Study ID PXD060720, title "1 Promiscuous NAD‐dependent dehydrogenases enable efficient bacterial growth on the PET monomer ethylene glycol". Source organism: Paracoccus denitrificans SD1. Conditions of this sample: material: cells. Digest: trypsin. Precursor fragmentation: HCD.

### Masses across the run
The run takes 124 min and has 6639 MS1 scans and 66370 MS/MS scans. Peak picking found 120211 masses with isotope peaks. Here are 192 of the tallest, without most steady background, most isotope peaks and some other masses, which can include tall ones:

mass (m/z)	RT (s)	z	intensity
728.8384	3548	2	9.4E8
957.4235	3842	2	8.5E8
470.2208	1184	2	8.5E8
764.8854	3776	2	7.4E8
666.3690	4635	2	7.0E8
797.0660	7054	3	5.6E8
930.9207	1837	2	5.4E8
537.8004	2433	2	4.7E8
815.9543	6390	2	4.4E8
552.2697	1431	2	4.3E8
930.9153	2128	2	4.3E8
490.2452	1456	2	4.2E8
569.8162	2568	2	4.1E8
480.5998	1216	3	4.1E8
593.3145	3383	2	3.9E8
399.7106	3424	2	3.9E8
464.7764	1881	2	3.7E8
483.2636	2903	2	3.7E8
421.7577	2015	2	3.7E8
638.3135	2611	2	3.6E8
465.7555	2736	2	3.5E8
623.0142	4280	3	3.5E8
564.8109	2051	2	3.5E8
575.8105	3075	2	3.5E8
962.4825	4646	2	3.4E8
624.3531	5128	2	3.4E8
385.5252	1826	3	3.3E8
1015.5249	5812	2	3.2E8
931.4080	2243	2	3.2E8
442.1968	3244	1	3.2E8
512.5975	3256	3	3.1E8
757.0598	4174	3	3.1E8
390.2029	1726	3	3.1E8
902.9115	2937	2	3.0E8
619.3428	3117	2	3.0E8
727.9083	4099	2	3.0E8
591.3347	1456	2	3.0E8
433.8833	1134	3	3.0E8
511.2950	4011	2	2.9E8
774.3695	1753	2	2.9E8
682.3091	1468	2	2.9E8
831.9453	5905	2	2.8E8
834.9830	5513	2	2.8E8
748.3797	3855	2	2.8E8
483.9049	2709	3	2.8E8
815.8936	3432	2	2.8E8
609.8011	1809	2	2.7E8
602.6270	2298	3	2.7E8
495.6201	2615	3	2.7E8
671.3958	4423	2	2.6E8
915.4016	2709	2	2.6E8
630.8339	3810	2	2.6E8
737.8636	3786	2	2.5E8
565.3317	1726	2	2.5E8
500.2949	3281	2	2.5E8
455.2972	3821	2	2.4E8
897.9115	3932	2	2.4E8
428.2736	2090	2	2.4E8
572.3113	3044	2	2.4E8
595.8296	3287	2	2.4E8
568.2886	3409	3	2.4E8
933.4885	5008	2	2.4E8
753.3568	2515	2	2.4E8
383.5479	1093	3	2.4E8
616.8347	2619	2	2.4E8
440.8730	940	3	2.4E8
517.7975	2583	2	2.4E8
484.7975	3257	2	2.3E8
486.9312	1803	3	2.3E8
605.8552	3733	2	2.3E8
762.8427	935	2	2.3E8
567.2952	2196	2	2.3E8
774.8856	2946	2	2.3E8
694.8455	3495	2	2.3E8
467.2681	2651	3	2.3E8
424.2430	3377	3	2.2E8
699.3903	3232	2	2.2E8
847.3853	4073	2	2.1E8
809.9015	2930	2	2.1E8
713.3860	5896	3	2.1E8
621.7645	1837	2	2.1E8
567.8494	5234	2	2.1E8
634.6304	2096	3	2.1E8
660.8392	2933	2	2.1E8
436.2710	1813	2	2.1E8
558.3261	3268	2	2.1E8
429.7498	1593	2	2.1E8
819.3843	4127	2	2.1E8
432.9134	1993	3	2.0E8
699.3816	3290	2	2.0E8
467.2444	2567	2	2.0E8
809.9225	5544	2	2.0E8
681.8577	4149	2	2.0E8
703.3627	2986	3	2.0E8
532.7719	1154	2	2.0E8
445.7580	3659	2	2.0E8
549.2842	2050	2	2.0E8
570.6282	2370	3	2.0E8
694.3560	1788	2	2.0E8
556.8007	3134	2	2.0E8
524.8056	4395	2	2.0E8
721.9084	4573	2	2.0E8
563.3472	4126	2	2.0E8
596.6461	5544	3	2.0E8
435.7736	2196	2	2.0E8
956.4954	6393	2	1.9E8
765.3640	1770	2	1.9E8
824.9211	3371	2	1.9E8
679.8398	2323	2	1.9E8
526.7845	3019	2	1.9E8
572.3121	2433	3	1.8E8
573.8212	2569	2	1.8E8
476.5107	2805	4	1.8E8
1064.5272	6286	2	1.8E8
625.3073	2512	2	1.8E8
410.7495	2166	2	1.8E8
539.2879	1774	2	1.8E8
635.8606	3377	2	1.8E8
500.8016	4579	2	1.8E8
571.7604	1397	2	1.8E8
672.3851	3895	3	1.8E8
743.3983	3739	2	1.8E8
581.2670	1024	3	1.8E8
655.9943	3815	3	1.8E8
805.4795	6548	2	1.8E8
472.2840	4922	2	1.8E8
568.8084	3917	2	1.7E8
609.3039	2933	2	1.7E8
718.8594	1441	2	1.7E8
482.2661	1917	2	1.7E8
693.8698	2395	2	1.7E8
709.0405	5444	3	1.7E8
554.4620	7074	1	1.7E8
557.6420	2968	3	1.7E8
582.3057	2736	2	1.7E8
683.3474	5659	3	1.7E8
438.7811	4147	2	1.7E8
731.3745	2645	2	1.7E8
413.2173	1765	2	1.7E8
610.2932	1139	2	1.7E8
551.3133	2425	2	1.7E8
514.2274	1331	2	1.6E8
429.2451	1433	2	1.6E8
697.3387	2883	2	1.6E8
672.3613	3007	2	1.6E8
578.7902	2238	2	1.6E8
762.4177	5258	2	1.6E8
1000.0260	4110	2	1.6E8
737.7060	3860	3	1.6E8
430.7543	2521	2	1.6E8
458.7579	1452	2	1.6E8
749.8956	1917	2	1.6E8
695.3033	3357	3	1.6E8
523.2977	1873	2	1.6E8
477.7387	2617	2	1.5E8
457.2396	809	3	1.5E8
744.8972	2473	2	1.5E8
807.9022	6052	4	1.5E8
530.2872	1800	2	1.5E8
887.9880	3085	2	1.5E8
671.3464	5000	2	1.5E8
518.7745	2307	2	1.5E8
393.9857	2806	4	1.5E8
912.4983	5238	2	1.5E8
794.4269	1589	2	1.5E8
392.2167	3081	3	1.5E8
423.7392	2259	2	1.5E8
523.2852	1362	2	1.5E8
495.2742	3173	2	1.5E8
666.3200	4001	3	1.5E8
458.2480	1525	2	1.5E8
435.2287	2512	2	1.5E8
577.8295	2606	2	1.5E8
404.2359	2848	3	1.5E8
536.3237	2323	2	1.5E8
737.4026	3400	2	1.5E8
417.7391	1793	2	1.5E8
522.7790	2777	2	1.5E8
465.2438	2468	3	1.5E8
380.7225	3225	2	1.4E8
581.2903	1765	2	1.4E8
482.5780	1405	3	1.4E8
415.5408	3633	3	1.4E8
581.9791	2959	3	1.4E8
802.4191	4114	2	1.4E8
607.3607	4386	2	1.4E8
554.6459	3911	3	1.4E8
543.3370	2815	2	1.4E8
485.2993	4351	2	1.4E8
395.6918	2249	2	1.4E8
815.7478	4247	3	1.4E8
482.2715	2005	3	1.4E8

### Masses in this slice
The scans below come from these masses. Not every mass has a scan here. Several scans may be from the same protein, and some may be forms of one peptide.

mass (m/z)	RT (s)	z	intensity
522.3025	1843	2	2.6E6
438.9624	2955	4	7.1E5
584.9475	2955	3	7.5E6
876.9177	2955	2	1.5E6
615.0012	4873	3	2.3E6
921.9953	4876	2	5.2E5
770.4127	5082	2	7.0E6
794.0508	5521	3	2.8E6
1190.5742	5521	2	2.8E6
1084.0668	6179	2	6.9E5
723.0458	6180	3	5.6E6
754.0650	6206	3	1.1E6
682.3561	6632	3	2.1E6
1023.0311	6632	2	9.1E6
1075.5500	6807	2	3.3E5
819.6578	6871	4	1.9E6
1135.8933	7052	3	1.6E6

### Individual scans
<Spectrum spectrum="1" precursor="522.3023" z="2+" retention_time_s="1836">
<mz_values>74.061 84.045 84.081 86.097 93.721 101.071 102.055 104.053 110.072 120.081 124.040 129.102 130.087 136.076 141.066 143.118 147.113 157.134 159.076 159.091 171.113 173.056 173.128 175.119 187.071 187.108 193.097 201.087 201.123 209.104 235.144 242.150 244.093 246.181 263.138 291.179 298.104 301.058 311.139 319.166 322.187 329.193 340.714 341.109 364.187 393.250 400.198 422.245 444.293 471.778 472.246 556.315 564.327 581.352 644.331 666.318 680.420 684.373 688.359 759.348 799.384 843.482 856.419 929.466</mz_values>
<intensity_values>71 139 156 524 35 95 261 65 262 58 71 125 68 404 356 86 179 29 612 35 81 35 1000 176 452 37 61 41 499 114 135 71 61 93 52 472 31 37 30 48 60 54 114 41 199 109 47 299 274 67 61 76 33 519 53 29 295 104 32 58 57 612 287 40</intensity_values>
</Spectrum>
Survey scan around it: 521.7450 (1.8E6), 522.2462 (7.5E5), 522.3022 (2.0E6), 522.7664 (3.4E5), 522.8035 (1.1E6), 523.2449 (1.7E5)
Suggested sequence: TVYVHGLVR - 99%
From: Valine--tRNA ligase (valS, A1B4H8)
Ions assigned: y1 (175.119) | y4 (444.293) | y5 (581.352) | y5++ (291.179) | y6 (680.420) | y6++ (340.714) | y7 (843.482) | y7++ (422.245) | y8++ (471.778) | b2 (201.123) | b3 (364.187) | y5-NH3 (564.327) | a1 (74.061) | a2 (173.128) | int. GL-CO (143.118) | int. GL (171.113) | int. VY-CO (235.144) | int. VY (263.138) | int. YVH (400.198) | imm L/I (86.097) | imm H (110.072) | imm Y (136.076)

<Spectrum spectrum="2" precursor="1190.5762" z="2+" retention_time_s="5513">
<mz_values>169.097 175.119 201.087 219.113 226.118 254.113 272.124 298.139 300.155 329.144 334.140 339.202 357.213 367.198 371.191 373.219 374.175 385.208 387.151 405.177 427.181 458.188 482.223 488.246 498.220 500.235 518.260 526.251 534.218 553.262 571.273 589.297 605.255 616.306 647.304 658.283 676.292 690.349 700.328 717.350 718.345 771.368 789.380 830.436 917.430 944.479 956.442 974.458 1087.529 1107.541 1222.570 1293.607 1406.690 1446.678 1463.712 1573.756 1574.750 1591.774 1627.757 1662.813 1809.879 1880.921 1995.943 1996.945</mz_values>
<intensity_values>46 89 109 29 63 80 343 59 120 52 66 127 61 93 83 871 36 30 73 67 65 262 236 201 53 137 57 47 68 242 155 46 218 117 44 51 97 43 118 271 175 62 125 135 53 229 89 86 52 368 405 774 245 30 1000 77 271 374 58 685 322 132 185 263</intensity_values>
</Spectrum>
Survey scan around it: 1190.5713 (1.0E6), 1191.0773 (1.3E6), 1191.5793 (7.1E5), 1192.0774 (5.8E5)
Suggested sequence: EAAIDAFAQGLADYNLTQDPTR - 99%
From: Valine--tRNA ligase (valS, A1B4H8)
Ions assigned: y1 (175.119) | y3 (373.219) | y4 (488.246) | y5 (616.306) | y6 (717.350) | y7 (830.436) | y8 (944.479) | y9 (1107.541) | y10 (1222.570) | y11 (1293.607) | y11++ (647.304) | y12 (1406.690) | y13 (1463.712) | y14 (1591.774) | y15 (1662.813) | y16 (1809.879) | y17 (1880.921) | y18 (1995.943) | b2 (201.087) | b3 (272.124) | b4 (385.208) | b5 (500.235) | b6 (571.273) | b7 (718.345) | b8 (789.380) | b9 (917.430) | b10 (974.458) | y13-NH3 (1446.678) | y14-H2O (1573.756) | y14-NH3 (1574.750) | b3-H2O (254.113) | b4-H2O (367.198) | b5-H2O (482.223) | b6-H2O (553.262) | b7-H2O (700.328) | b8-H2O (771.368) | b10-H2O (956.442) | a4 (357.213) | a7 (690.349) | int. AF (219.113) | int. AID (300.155) | int. DAF (334.140) | int. AAID (371.191) | int. DAFA (405.177) | y18 iso1 (1996.945)

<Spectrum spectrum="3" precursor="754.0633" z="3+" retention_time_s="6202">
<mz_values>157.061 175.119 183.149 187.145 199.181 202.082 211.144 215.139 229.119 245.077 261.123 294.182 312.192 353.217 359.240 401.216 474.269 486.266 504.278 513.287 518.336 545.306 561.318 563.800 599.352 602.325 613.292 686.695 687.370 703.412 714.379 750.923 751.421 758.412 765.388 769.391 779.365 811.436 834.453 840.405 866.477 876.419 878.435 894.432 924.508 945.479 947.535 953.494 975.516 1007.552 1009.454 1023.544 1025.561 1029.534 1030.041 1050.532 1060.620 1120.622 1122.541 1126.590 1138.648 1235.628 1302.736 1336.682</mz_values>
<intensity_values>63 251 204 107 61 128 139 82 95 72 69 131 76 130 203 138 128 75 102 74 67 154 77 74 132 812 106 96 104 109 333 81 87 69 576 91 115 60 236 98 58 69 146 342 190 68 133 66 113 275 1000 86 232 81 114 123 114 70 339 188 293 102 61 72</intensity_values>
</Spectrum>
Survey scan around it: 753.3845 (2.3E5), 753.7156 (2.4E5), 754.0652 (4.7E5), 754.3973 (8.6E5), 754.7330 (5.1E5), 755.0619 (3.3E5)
Suggested sequence: SKGNVIDPLTLIDEYGADALR - 99%
From: Valine--tRNA ligase (valS, A1B4H8)
Ions assigned: y1 (175.119) | y3 (359.240) | y4 (474.269) | y5 (545.306) | y6 (602.325) | y7 (765.388) | y8 (894.432) | y9 (1009.454) | y10 (1122.541) | y11 (1235.628) | y12 (1336.682) | b5 (486.266) | b6 (599.352) | b7 (714.379) | b8 (811.436) | b9 (924.508) | b10 (1025.561) | b10++ (513.287) | b11 (1138.648) | y8-H2O (876.419) | b10-H2O (1007.552) | b10-H2O++ (504.278) | b11-H2O (1120.622) | b11-NH3++ (561.318) | int. PL-CO (183.149) | int. LT-CO (187.145) | int. PL (211.144) | int. LT (215.139) | int. ID (229.119) | int. DE (245.077) | int. PLT-H2O (294.182) | int. PLT (312.192)

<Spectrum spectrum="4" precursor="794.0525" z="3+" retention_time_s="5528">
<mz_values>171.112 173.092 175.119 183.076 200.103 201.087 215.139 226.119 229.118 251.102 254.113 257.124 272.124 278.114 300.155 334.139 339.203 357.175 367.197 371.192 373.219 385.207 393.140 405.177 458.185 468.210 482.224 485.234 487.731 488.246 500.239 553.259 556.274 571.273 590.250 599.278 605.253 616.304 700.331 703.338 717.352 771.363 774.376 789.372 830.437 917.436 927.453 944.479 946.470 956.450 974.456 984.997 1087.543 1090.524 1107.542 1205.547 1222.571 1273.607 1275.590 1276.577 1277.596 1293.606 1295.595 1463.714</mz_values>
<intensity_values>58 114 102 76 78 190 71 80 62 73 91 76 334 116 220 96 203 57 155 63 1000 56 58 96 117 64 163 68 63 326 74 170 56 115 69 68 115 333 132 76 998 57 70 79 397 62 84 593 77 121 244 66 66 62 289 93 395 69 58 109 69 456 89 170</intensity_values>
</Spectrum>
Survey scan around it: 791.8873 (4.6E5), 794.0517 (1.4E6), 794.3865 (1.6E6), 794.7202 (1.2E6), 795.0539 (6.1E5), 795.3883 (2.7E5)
The same neutral mass as scan 2, in a different charge state and at about the same time. Shared peaks include that scan's y5, y6, y7, y8, y9, y10, y11 and y13.
Suggested sequence: EAAIDAFAQGLADYNLTQDPTR - 99%
From: Valine--tRNA ligase (valS, A1B4H8)
Ions assigned: y1 (175.119) | y3 (373.219) | y4 (488.246) | y5 (616.304) | y6 (717.352) | y7 (830.437) | y8 (944.479) | y9 (1107.542) | y10 (1222.571) | y11 (1293.606) | y13 (1463.714) | y20++ (1090.524) | b2 (201.087) | b3 (272.124) | b4 (385.207) | b5 (500.239) | b6 (571.273) | b8 (789.372) | b9 (917.436) | b10 (974.456) | b11 (1087.543) | b13 (1273.607) | y5-NH3 (599.278) | y8-NH3 (927.453) | y10-NH3 (1205.547) | y11-H2O (1275.590) | y11-NH3 (1276.577) | b2-H2O (183.076) | b3-H2O (254.113) | b4-H2O (367.197) | b5-H2O (482.224) | b6-H2O (553.259) | b7-H2O (700.331) | b8-H2O (771.363) | b10-H2O (956.450) | a2 (173.092) | int. GL (171.112) | int. AQ (200.103) | int. LT (215.139) | int. ID (229.118) | int. AQG (257.124) | int. YN (278.114) | int. AID (300.155) | int. DAF (334.139) | int. GLAD (357.175) | int. AAID (371.192) | int. DYN (393.140) | int. DAFA (405.177)

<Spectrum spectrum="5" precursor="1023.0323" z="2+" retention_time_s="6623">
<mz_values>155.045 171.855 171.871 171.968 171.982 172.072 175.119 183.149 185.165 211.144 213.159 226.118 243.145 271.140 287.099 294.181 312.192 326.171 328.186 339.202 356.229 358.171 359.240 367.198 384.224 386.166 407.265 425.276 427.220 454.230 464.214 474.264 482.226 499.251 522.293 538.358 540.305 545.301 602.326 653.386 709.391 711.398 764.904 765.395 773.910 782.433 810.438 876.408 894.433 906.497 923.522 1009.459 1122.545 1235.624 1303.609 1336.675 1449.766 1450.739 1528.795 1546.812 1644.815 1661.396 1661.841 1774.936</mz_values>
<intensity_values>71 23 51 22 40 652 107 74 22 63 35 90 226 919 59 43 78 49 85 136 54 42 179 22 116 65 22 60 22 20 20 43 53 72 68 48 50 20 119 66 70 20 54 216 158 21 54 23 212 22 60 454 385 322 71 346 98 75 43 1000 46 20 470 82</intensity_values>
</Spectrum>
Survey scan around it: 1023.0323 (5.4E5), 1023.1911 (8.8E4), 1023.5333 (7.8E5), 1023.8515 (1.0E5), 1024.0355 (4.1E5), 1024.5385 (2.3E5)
Relative to scan 3, this peptide measures about 215.12 Da lighter. The peaks in common include scan 3's y5, y6, y7, y8, y9, y10, y11 and y12. Moved by the same mass: that scan's b5 to 271.140 (b3 here), b6 to 384.224 (b4 here), b7 to 499.251 (b5 here), b9 to 709.391 (b7 here), b10 to 810.438 (b8 here).
Suggested sequence: GNVIDPLTLIDEYGADALR - 99%
From: Valine--tRNA ligase (valS, A1B4H8)
Ions assigned: y1 (175.119) | y3 (359.240) | y4 (474.264) | y5 (545.301) | y6 (602.326) | y7 (765.395) | y8 (894.433) | y9 (1009.459) | y10 (1122.545) | y11 (1235.624) | y12 (1336.675) | y13 (1449.766) | y14 (1546.812) | y14++ (773.910) | y15 (1661.841) | y16 (1774.936) | b2 (172.072) | b3 (271.140) | b4 (384.224) | b5 (499.251) | b7 (709.391) | b8 (810.438) | b9 (923.522) | y14-H2O (1528.795) | y14-H2O++ (764.904) | y15-NH3 (1644.815) | b2-NH3 (155.045) | b4-NH3 (367.198) | b5-NH3 (482.226) | b9-NH3 (906.497) | a3 (243.145) | a4 (356.229) | int. PL-CO (183.149) | int. VI-CO (185.165) | int. PL (211.144) | int. VI (213.159) | int. PLT-H2O (294.181) | int. PLT (312.192) | int. IDP (326.171) | int. VID (328.186) | int. PLTL (425.276) | int. DPLT (427.220) | int. PLTLI (538.358) | int. PLTLID (653.386)

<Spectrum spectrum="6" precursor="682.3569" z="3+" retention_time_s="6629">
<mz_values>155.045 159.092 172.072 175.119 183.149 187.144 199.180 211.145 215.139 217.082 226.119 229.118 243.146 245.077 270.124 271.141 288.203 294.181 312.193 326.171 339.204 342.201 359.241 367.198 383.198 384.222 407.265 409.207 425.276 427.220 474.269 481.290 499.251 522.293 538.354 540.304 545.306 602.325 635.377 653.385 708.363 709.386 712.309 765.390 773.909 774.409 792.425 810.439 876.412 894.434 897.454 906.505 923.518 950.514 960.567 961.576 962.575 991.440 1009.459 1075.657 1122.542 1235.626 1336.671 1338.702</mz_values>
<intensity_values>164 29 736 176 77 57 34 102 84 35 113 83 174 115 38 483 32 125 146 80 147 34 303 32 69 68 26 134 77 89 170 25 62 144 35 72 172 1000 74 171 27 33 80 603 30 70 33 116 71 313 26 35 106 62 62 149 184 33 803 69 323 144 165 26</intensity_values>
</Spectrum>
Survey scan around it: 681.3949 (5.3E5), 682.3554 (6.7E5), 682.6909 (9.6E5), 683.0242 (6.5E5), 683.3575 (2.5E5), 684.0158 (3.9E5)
Same neutral mass as scan 5, at another charge and at about the same time. Shared peaks include scan 5's y6, y7, y8, y9, y10, y11, y12 and y14++.
Suggested sequence: GNVIDPLTLIDEYGADALR - 99%
From: Valine--tRNA ligase (valS, A1B4H8)
Ions assigned: y1 (175.119) | y2 (288.203) | y3 (359.241) | y4 (474.269) | y5 (545.306) | y6 (602.325) | y7 (765.390) | y7++ (383.198) | y8 (894.434) | y9 (1009.459) | y10 (1122.542) | y11 (1235.626) | y12 (1336.671) | y14++ (773.909) | b2 (172.072) | b3 (271.141) | b4 (384.222) | b5 (499.251) | b7 (709.386) | b8 (810.439) | b9 (923.518) | y9-H2O (991.440) | b2-NH3 (155.045) | b4-NH3 (367.198) | b8-H2O (792.425) | a3 (243.146) | int. PL-CO (183.149) | int. LT-CO (187.144) | int. PL (211.145) | int. LT (215.139) | int. DE-CO (217.082) | int. ID (229.118) | int. DE (245.077) | int. PLT-H2O (294.181) | int. PLT (312.193) | int. IDP (326.171) | int. LID (342.201) | int. PLTL (425.276) | int. DPLT (427.220) | int. PLTLID (653.385)

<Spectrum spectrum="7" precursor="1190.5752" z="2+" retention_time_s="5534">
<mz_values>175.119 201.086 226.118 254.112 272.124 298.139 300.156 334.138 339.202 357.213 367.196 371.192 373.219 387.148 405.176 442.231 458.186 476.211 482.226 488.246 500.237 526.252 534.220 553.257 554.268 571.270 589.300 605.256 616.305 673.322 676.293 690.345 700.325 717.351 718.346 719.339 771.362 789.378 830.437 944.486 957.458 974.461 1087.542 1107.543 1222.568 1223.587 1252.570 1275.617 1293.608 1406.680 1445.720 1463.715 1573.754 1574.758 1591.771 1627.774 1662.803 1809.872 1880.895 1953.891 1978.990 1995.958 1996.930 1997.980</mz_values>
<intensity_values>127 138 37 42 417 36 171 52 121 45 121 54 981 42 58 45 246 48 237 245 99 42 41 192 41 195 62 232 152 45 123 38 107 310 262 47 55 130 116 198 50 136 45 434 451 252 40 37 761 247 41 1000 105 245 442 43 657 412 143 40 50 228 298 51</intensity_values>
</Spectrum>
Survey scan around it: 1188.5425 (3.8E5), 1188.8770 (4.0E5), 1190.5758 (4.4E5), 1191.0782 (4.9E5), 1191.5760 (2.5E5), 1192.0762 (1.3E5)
Same neutral mass as scan 4, at another charge and at about the same time. The peaks in common include scan 4's y5, y6, y7, y8, y9, y10, y11 and y13.
Suggested sequence: EAAIDAFAQGLADYNLTQDPTR - 99%
From: Valine--tRNA ligase (valS, A1B4H8)
Ions assigned: y1 (175.119) | y3 (373.219) | y4 (488.246) | y5 (616.305) | y6 (717.351) | y7 (830.437) | y8 (944.486) | y9 (1107.543) | y10 (1222.568) | y11 (1293.608) | y12 (1406.680) | y13 (1463.715) | y14 (1591.771) | y15 (1662.803) | y16 (1809.872) | y17 (1880.895) | y18 (1995.958) | b2 (201.086) | b3 (272.124) | b5 (500.237) | b6 (571.270) | b7 (718.346) | b8 (789.378) | b10 (974.461) | b11 (1087.542) | y14-H2O (1573.754) | y14-NH3 (1574.758) | b3-H2O (254.112) | b4-H2O (367.196) | b5-H2O (482.226) | b6-H2O (553.257) | b7-H2O (700.325) | b8-H2O (771.362) | a7 (690.345) | int. AID (300.156) | int. DAF (334.138) | int. AAID (371.192) | int. DAFA (405.176)

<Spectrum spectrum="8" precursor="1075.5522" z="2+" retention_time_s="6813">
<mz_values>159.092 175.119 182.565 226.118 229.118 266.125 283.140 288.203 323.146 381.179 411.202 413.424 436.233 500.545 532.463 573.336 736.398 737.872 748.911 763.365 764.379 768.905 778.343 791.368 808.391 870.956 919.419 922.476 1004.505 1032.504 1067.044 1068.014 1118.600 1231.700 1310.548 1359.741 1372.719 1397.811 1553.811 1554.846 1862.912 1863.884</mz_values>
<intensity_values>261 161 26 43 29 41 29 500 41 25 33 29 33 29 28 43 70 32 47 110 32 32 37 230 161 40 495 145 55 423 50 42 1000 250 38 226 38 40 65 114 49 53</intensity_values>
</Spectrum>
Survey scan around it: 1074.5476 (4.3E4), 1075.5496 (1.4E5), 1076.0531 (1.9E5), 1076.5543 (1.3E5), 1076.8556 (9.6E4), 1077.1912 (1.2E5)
Suggested sequence: [Gln->pyro-Glu]-QLWWGHQIPVWYGLDLR - 99%
From: Valine--tRNA ligase (valS, A1B4H8)
Ions assigned: y1 (175.119) | y2 (288.203) | y5 (573.336) | y6 (736.398) | y7 (922.476) | y9 (1118.600) | y11 (1359.741) | y12++ (748.911) | y13 (1553.811) | b3 (411.202) | b6 (791.368) | b7 (919.419) | b8 (1032.504) | b15 (1862.912) | y13-NH3++ (768.905) | a6 (763.365) | a8 (1004.505) | precursor-NH3++ (1067.044) | int. LD (229.118) | int. HQ (266.125) | int. GHQ (323.146) | int. GHQI (436.233) | imm W (159.092)

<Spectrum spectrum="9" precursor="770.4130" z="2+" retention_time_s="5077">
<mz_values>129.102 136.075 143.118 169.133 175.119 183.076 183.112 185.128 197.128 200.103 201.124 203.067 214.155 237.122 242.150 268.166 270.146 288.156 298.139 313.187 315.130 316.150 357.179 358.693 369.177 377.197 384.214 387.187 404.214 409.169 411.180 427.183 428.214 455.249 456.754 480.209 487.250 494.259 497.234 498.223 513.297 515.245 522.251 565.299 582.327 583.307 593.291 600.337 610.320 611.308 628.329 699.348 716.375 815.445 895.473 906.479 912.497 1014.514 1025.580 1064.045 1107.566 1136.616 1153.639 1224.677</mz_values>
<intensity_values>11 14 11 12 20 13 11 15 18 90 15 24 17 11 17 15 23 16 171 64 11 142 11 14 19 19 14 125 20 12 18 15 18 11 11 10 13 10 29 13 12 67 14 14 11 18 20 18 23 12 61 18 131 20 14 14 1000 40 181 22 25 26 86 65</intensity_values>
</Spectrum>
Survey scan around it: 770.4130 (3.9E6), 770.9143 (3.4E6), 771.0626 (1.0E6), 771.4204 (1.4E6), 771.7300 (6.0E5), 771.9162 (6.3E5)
Suggested sequence: DSIAQLPVPLEMAR - 99%
From: Valine--tRNA ligase (valS, A1B4H8)
Ions assigned: y1 (175.119) | y3 (377.197) | y6 (716.375) | y7 (815.445) | y8 (912.497) | y8++ (456.754) | y9 (1025.580) | y9++ (513.297) | y10 (1153.639) | y11 (1224.677) | b2 (203.067) | b3 (316.150) | b4 (387.187) | b5 (515.245) | b6 (628.329) | y6-NH3 (699.348) | y8-NH3 (895.473) | y10-NH3 (1136.616) | b3-H2O (298.139) | b4-H2O (369.177) | b5-H2O (497.234) | b5-NH3 (498.223) | b6-H2O (610.320) | b6-NH3 (611.308) | a3 (288.156) | a5 (487.250) | a6 (600.337) | int. PV-CO (169.133) | int. SI-H2O (183.112) | int. IA (185.128) | int. PV (197.128) | int. AQ (200.103) | int. SI (201.124) | int. QL-CO (214.155) | int. QL (242.150) | int. IAQ (313.187)

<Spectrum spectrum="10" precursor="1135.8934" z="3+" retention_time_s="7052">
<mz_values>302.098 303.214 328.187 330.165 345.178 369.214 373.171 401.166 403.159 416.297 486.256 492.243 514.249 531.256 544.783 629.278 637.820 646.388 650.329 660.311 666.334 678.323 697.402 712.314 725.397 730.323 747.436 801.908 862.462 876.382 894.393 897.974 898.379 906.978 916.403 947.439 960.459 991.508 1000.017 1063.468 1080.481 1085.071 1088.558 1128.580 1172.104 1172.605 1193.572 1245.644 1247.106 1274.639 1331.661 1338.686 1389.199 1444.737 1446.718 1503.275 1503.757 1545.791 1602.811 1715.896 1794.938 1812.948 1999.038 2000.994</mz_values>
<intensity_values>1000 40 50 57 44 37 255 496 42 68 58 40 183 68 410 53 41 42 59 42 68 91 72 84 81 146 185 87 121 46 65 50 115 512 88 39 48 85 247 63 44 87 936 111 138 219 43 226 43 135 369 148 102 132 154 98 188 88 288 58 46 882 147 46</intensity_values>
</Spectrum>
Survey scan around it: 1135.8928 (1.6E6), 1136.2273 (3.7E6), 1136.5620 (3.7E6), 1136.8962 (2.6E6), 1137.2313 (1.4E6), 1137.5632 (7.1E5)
Suggested sequence: DADVLDTWFSSGLWPIGTLGWPEDTTELRK - 99%
From: Valine--tRNA ligase (valS, A1B4H8)
Ions assigned: y2 (303.214) | y3 (416.297) | y5 (646.388) | y6 (747.436) | y7 (862.462) | y8 (991.508) | y9 (1088.558) | y9++ (544.783) | y10 (1274.639) | y10++ (637.820) | y11 (1331.661) | y11++ (666.334) | y12 (1444.737) | y13 (1545.791) | y14 (1602.811) | y14++ (801.908) | y15 (1715.896) | y16 (1812.948) | y16++ (906.978) | y17 (1999.038) | y17++ (1000.017) | y19++ (1085.071) | y20++ (1128.580) | y21++ (1172.104) | y22++ (1245.644) | y23++ (1338.686) | y24++ (1389.199) | y25++ (1446.718) | b3 (302.098) | b4 (401.166) | b5 (514.249) | b6 (629.278) | b7 (730.323) | b8 (916.403) | b9 (1063.468) | y16-H2O (1794.938) | y16-H2O++ (897.974) | b7-H2O (712.314) | a4 (373.171) | a5 (486.256) | int. DVL (328.187) | int. LDT (330.165) | int. SSGL (345.178) | int. PIGT (369.214) | int. DTW (403.159) | y21++ iso1 (1172.605)

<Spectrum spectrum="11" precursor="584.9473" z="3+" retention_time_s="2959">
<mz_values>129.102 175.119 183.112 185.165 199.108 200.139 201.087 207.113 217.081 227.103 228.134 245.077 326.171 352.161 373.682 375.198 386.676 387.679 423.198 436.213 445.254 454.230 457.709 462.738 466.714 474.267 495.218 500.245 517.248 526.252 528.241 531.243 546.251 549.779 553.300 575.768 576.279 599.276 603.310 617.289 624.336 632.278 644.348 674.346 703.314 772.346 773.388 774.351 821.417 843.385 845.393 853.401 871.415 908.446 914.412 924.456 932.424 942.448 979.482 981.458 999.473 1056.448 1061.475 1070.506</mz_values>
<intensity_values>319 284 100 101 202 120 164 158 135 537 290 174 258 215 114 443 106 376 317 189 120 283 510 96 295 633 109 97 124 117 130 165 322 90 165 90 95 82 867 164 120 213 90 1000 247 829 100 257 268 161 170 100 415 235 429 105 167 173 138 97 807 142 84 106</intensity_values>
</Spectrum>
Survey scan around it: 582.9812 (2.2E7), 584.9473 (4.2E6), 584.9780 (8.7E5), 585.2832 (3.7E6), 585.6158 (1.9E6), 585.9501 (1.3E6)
Suggested sequence: DEIHHAAASFAEVAER - 99%
From: Valine--tRNA ligase (valS, A1B4H8)
Ions assigned: y1 (175.119) | y3 (375.198) | y4 (474.267) | y5 (603.310) | y6 (674.346) | y7 (821.417) | y8 (908.446) | y9 (979.482) | b2 (245.077) | b4 (495.218) | b5 (632.278) | b6 (703.314) | b6++ (352.161) | b7 (774.351) | b7++ (387.679) | b8 (845.393) | b8++ (423.198) | b9 (932.424) | b9++ (466.714) | b11++ (575.768) | y10-NH3++ (517.248) | b9-H2O (914.412) | b9-H2O++ (457.709) | b10-H2O (1061.475) | b10-H2O++ (531.243) | a2 (217.081) | int. AE (201.087)

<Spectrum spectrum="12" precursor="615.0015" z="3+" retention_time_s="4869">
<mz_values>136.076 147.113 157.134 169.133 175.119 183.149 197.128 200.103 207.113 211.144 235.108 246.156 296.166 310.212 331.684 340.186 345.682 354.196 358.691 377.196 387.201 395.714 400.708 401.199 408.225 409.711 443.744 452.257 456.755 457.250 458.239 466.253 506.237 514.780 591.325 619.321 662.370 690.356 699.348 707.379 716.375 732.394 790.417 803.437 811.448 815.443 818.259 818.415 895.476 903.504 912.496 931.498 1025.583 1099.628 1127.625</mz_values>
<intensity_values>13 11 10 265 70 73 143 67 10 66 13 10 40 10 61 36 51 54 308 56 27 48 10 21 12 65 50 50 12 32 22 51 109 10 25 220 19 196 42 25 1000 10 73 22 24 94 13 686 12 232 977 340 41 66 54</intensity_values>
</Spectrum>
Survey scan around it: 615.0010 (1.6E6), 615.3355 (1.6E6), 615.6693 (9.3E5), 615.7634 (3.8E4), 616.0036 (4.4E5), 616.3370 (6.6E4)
Against scan 9, the neutral mass is about 303.17 Da heavier. Shared peaks include that scan's y1, y3, y6, y7, y8, y8++ and y9. Shifted by that mass: that scan's b2 to 506.237 (b4 here), b3 to 619.321 (b5 here), b4 to 690.356 (b6 here), b5 to 818.415 (b7 here), b6 to 931.498 (b8 here).
Suggested sequence: FRDSIAQLPVPLEMAR - 99%
From: Valine--tRNA ligase (valS, A1B4H8)
Ions assigned: y1 (175.119) | y2 (246.156) | y3 (377.196) | y6 (716.375) | y6++ (358.691) | y7 (815.443) | y7++ (408.225) | y8 (912.496) | y8++ (456.755) | y9 (1025.583) | b4 (506.237) | b5 (619.321) | b6 (690.356) | b6++ (345.682) | b7 (818.415) | b7++ (409.711) | b8 (931.498) | b8++ (466.253) | b9++ (514.780) | b10 (1127.625) | y6-NH3 (699.348) | y8-NH3 (895.476) | b7-H2O++ (400.708) | b8-H2O++ (457.250) | b14-H2O++ (790.417) | a5 (591.325) | a8 (903.504) | a10 (1099.628) | int. PV-CO (169.133) | int. LP-CO (183.149) | int. PV (197.128) | int. AQ (200.103) | int. LP (211.144) | int. LPV (310.212) | int. PLE (340.186)

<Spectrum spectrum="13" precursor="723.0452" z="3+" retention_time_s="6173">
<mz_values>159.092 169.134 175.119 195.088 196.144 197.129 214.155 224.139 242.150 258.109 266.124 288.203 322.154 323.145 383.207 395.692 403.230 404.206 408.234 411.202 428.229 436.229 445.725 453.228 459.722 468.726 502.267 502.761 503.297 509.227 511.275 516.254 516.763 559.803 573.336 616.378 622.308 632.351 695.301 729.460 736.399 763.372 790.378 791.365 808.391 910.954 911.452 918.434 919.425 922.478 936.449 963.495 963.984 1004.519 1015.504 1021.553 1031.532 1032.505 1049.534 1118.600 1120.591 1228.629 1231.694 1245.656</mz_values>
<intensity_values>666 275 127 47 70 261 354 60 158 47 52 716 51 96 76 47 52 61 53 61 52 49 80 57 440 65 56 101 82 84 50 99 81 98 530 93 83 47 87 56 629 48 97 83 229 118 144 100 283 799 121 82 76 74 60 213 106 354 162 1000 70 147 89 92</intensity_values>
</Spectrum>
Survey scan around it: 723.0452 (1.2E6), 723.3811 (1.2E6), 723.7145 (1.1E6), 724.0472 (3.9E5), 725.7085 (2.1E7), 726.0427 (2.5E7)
Compared with scan 8, the neutral mass is about 17.02 Da heavier. Shared peaks include scan 8's y1, y2, y5, y6, y7 and y9. Moved by the same mass: that scan's b3 to 428.229, b6 to 808.391, b7 to 936.449, b8 to 1049.534.
Suggested sequence: QLWWGHQIPVWYGLDLR - 99%
From: Valine--tRNA ligase (valS, A1B4H8)
Ions assigned: y1 (175.119) | y2 (288.203) | y3 (403.230) | y5 (573.336) | y6 (736.399) | y7 (922.478) | y8 (1021.553) | y8++ (511.275) | y9 (1118.600) | y9++ (559.803) | y10 (1231.694) | y15++ (963.495) | b2 (242.150) | b3 (428.229) | b6 (808.391) | b7 (936.449) | b7++ (468.726) | b8 (1049.534) | b10 (1245.656) | y7-NH3++ (453.228) | y8-NH3 (1004.519) | y8-H2O++ (502.267) | y8-NH3++ (502.761) | b2-H2O (224.139) | b3-NH3 (411.202) | b6-H2O (790.378) | b6-NH3 (791.365) | b6-H2O++ (395.692) | b7-H2O (918.434) | b7-NH3 (919.425) | b7-H2O++ (459.722) | b8-NH3 (1032.505) | b10-NH3 (1228.629) | a2 (214.155) | int. PV-CO (169.134) | int. GH (195.088) | int. PV (197.129) | int. HQ (266.124) | int. GHQ (323.145) | int. PVW (383.207) | int. GHQI (436.229) | int. WGHQ (509.227) | imm W (159.092)

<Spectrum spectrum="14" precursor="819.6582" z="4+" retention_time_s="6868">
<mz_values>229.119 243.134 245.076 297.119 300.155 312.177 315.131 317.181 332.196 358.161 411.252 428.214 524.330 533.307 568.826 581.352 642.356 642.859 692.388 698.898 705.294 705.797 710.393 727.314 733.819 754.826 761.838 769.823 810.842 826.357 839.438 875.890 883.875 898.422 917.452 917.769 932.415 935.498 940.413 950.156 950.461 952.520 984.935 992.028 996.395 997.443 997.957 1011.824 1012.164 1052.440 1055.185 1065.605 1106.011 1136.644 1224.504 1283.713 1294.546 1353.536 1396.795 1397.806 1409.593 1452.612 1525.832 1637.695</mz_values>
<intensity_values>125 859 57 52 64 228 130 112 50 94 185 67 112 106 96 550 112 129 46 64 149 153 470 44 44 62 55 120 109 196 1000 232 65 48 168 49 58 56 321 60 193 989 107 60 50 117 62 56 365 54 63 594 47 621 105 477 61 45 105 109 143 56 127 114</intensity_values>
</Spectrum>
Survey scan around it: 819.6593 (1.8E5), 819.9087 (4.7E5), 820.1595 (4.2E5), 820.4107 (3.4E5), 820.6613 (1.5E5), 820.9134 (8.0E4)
Suggested sequence: LEGQVEDDHDGVLDEVEIFALLEEGLVHR - 98%
From: Valine--tRNA ligase (valS, A1B4H8)
Ions assigned: y2 (312.177) | y3 (411.252) | y4 (524.330) | y5 (581.352) | y6 (710.393) | y7 (839.438) | y8 (952.520) | y9 (1065.605) | y9++ (533.307) | y10 (1136.644) | y10++ (568.826) | y11 (1283.713) | y11++ (642.356) | y12 (1396.795) | y12++ (698.898) | y13 (1525.832) | y27+++ (1011.824) | b2 (243.134) | b3 (300.155) | b4 (428.214) | b12 (1294.546) | b14++ (761.838) | b15++ (826.357) | b16++ (875.890) | b17++ (940.413) | b20++ (1106.011) | y6-H2O (692.388) | y8-NH3 (935.498) | int. VE (229.119) | int. ED (245.076) | int. EGQ-H2O (297.119) | int. EGQ (315.131) | int. IFA (332.196) | int. LDE (358.161) | y11++ iso1 (642.859) | y12 iso1 (1397.806)

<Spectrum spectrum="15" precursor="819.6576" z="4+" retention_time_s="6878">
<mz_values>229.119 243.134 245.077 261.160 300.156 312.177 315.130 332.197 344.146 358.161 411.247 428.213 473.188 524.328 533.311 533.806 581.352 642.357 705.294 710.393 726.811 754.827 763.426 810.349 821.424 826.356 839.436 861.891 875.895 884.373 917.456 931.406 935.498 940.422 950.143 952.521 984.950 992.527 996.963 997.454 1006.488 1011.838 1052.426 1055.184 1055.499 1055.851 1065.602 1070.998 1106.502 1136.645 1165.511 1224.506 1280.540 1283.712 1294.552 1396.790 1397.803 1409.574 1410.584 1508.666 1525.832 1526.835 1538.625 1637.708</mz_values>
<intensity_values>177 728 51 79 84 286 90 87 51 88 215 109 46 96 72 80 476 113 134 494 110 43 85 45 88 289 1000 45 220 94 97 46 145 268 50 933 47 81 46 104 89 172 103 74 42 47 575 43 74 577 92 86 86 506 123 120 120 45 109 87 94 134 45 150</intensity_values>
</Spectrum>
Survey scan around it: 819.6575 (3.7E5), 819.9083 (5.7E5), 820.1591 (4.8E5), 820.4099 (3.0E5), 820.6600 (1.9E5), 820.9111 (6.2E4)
The same precursor as scan 14 and at about the same time. Recurring here: scan 14's y9, y9++, y10, y11, y11++, y12, y13 and y27+++.
Suggested sequence: LEGQVEDDHDGVLDEVEIFALLEEGLVHR - 98%
From: Valine--tRNA ligase (valS, A1B4H8)
Ions assigned: y2 (312.177) | y3 (411.247) | y4 (524.328) | y5 (581.352) | y6 (710.393) | y7 (839.436) | y8 (952.521) | y9 (1065.602) | y9++ (533.311) | y10 (1136.645) | y11 (1283.712) | y11++ (642.357) | y12 (1396.790) | y13 (1525.832) | y13++ (763.426) | y25+++ (950.143) | y27+++ (1011.838) | b2 (243.134) | b3 (300.156) | b4 (428.213) | b12 (1294.552) | b15++ (826.356) | b16++ (875.895) | b17++ (940.422) | b18++ (996.963) | y7-H2O (821.424) | y8-NH3 (935.498) | b17-H2O++ (931.406) | int. VE (229.119) | int. ED (245.077) | int. IF (261.160) | int. EGQ (315.130) | int. IFA (332.197) | int. VED (344.146) | int. LDE (358.161) | int. DEVE (473.188) | y12 iso1 (1397.803) | y13 iso1 (1526.835)

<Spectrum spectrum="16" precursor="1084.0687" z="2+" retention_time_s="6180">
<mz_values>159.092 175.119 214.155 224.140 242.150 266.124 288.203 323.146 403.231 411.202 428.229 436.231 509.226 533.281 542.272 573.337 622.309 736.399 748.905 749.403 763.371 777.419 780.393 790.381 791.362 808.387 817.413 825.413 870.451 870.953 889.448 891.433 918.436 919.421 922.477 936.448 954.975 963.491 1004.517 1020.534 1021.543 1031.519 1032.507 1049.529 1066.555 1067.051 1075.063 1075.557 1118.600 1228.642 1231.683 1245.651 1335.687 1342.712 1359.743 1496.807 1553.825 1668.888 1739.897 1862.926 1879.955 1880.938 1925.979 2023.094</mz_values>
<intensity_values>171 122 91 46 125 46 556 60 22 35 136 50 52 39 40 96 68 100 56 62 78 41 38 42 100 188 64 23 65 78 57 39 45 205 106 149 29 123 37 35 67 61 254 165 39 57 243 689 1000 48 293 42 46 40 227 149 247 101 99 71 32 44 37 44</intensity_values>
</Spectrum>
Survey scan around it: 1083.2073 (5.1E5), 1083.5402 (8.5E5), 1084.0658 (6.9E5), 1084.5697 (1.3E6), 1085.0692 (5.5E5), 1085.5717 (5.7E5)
Same neutral mass as scan 13, at another charge and at about the same time. Shared peaks include scan 13's y3, y5, y6, y7, y8, y9, y10 and y15++.
Suggested sequence: QLWWGHQIPVWYGLDLR - 99%
From: Valine--tRNA ligase (valS, A1B4H8)
Ions assigned: y1 (175.119) | y2 (288.203) | y3 (403.231) | y5 (573.337) | y6 (736.399) | y7 (922.477) | y8 (1021.543) | y9 (1118.600) | y10 (1231.683) | y11 (1359.743) | y12 (1496.807) | y12++ (748.905) | y13 (1553.825) | y13++ (777.419) | y14 (1739.897) | y14++ (870.451) | y15 (1925.979) | y15++ (963.491) | b2 (242.150) | b3 (428.229) | b6 (808.387) | b7 (936.448) | b8 (1049.529) | b10 (1245.651) | y8-NH3 (1004.517) | y11-NH3 (1342.712) | y15-NH3++ (954.975) | b2-H2O (224.140) | b3-NH3 (411.202) | b6-H2O (790.381) | b6-NH3 (791.362) | b7-H2O (918.436) | b7-NH3 (919.421) | b8-H2O (1031.519) | b8-NH3 (1032.507) | b13-H2O++ (817.413) | a2 (214.155) | a6 (780.393) | precursor-H2O++ (1075.063) | precursor-NH3++ (1075.557) | int. HQ (266.124) | int. GHQ (323.146) | int. GHQI (436.231) | int. WGHQ (509.226) | imm W (159.092) | y12++ iso1 (749.403) | y14++ iso1 (870.953)

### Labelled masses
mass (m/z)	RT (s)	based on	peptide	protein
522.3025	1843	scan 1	TVYVHGLVR	valS
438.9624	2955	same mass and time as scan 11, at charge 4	DEIHHAAASFAEVAER	valS
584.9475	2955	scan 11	DEIHHAAASFAEVAER	valS
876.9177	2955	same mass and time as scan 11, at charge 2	DEIHHAAASFAEVAER	valS
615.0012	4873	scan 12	FRDSIAQLPVPLEMAR	valS
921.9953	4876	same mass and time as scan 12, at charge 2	FRDSIAQLPVPLEMAR	valS
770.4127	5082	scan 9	DSIAQLPVPLEMAR	valS
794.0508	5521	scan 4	EAAIDAFAQGLADYNLTQDPTR	valS
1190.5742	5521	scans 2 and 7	EAAIDAFAQGLADYNLTQDPTR	valS
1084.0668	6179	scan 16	QLWWGHQIPVWYGLDLR	valS
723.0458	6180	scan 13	QLWWGHQIPVWYGLDLR	valS
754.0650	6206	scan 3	SKGNVIDPLTLIDEYGADALR	valS
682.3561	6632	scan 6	GNVIDPLTLIDEYGADALR	valS
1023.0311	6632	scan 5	GNVIDPLTLIDEYGADALR	valS
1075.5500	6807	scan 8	[Gln->pyro-Glu]-QLWWGHQIPVWYGLDLR	valS
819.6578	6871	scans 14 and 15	LEGQVEDDHDGVLDEVEIFALLEEGLVHR	valS
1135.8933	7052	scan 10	DADVLDTWFSSGLWPIGTLGWPEDTTELRK	valS

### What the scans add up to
- Scans 1, 2, 3, 4, 5, 6, 7, 8, 9, 10, 11, 12, 13, 14, 15 and 16: 10 peptides of Valine--tRNA ligase (valS, A1B4H8). These scans cover residues 490-567, 575-596, 604-633, 669-677 and 687-707 of its 1030 residues.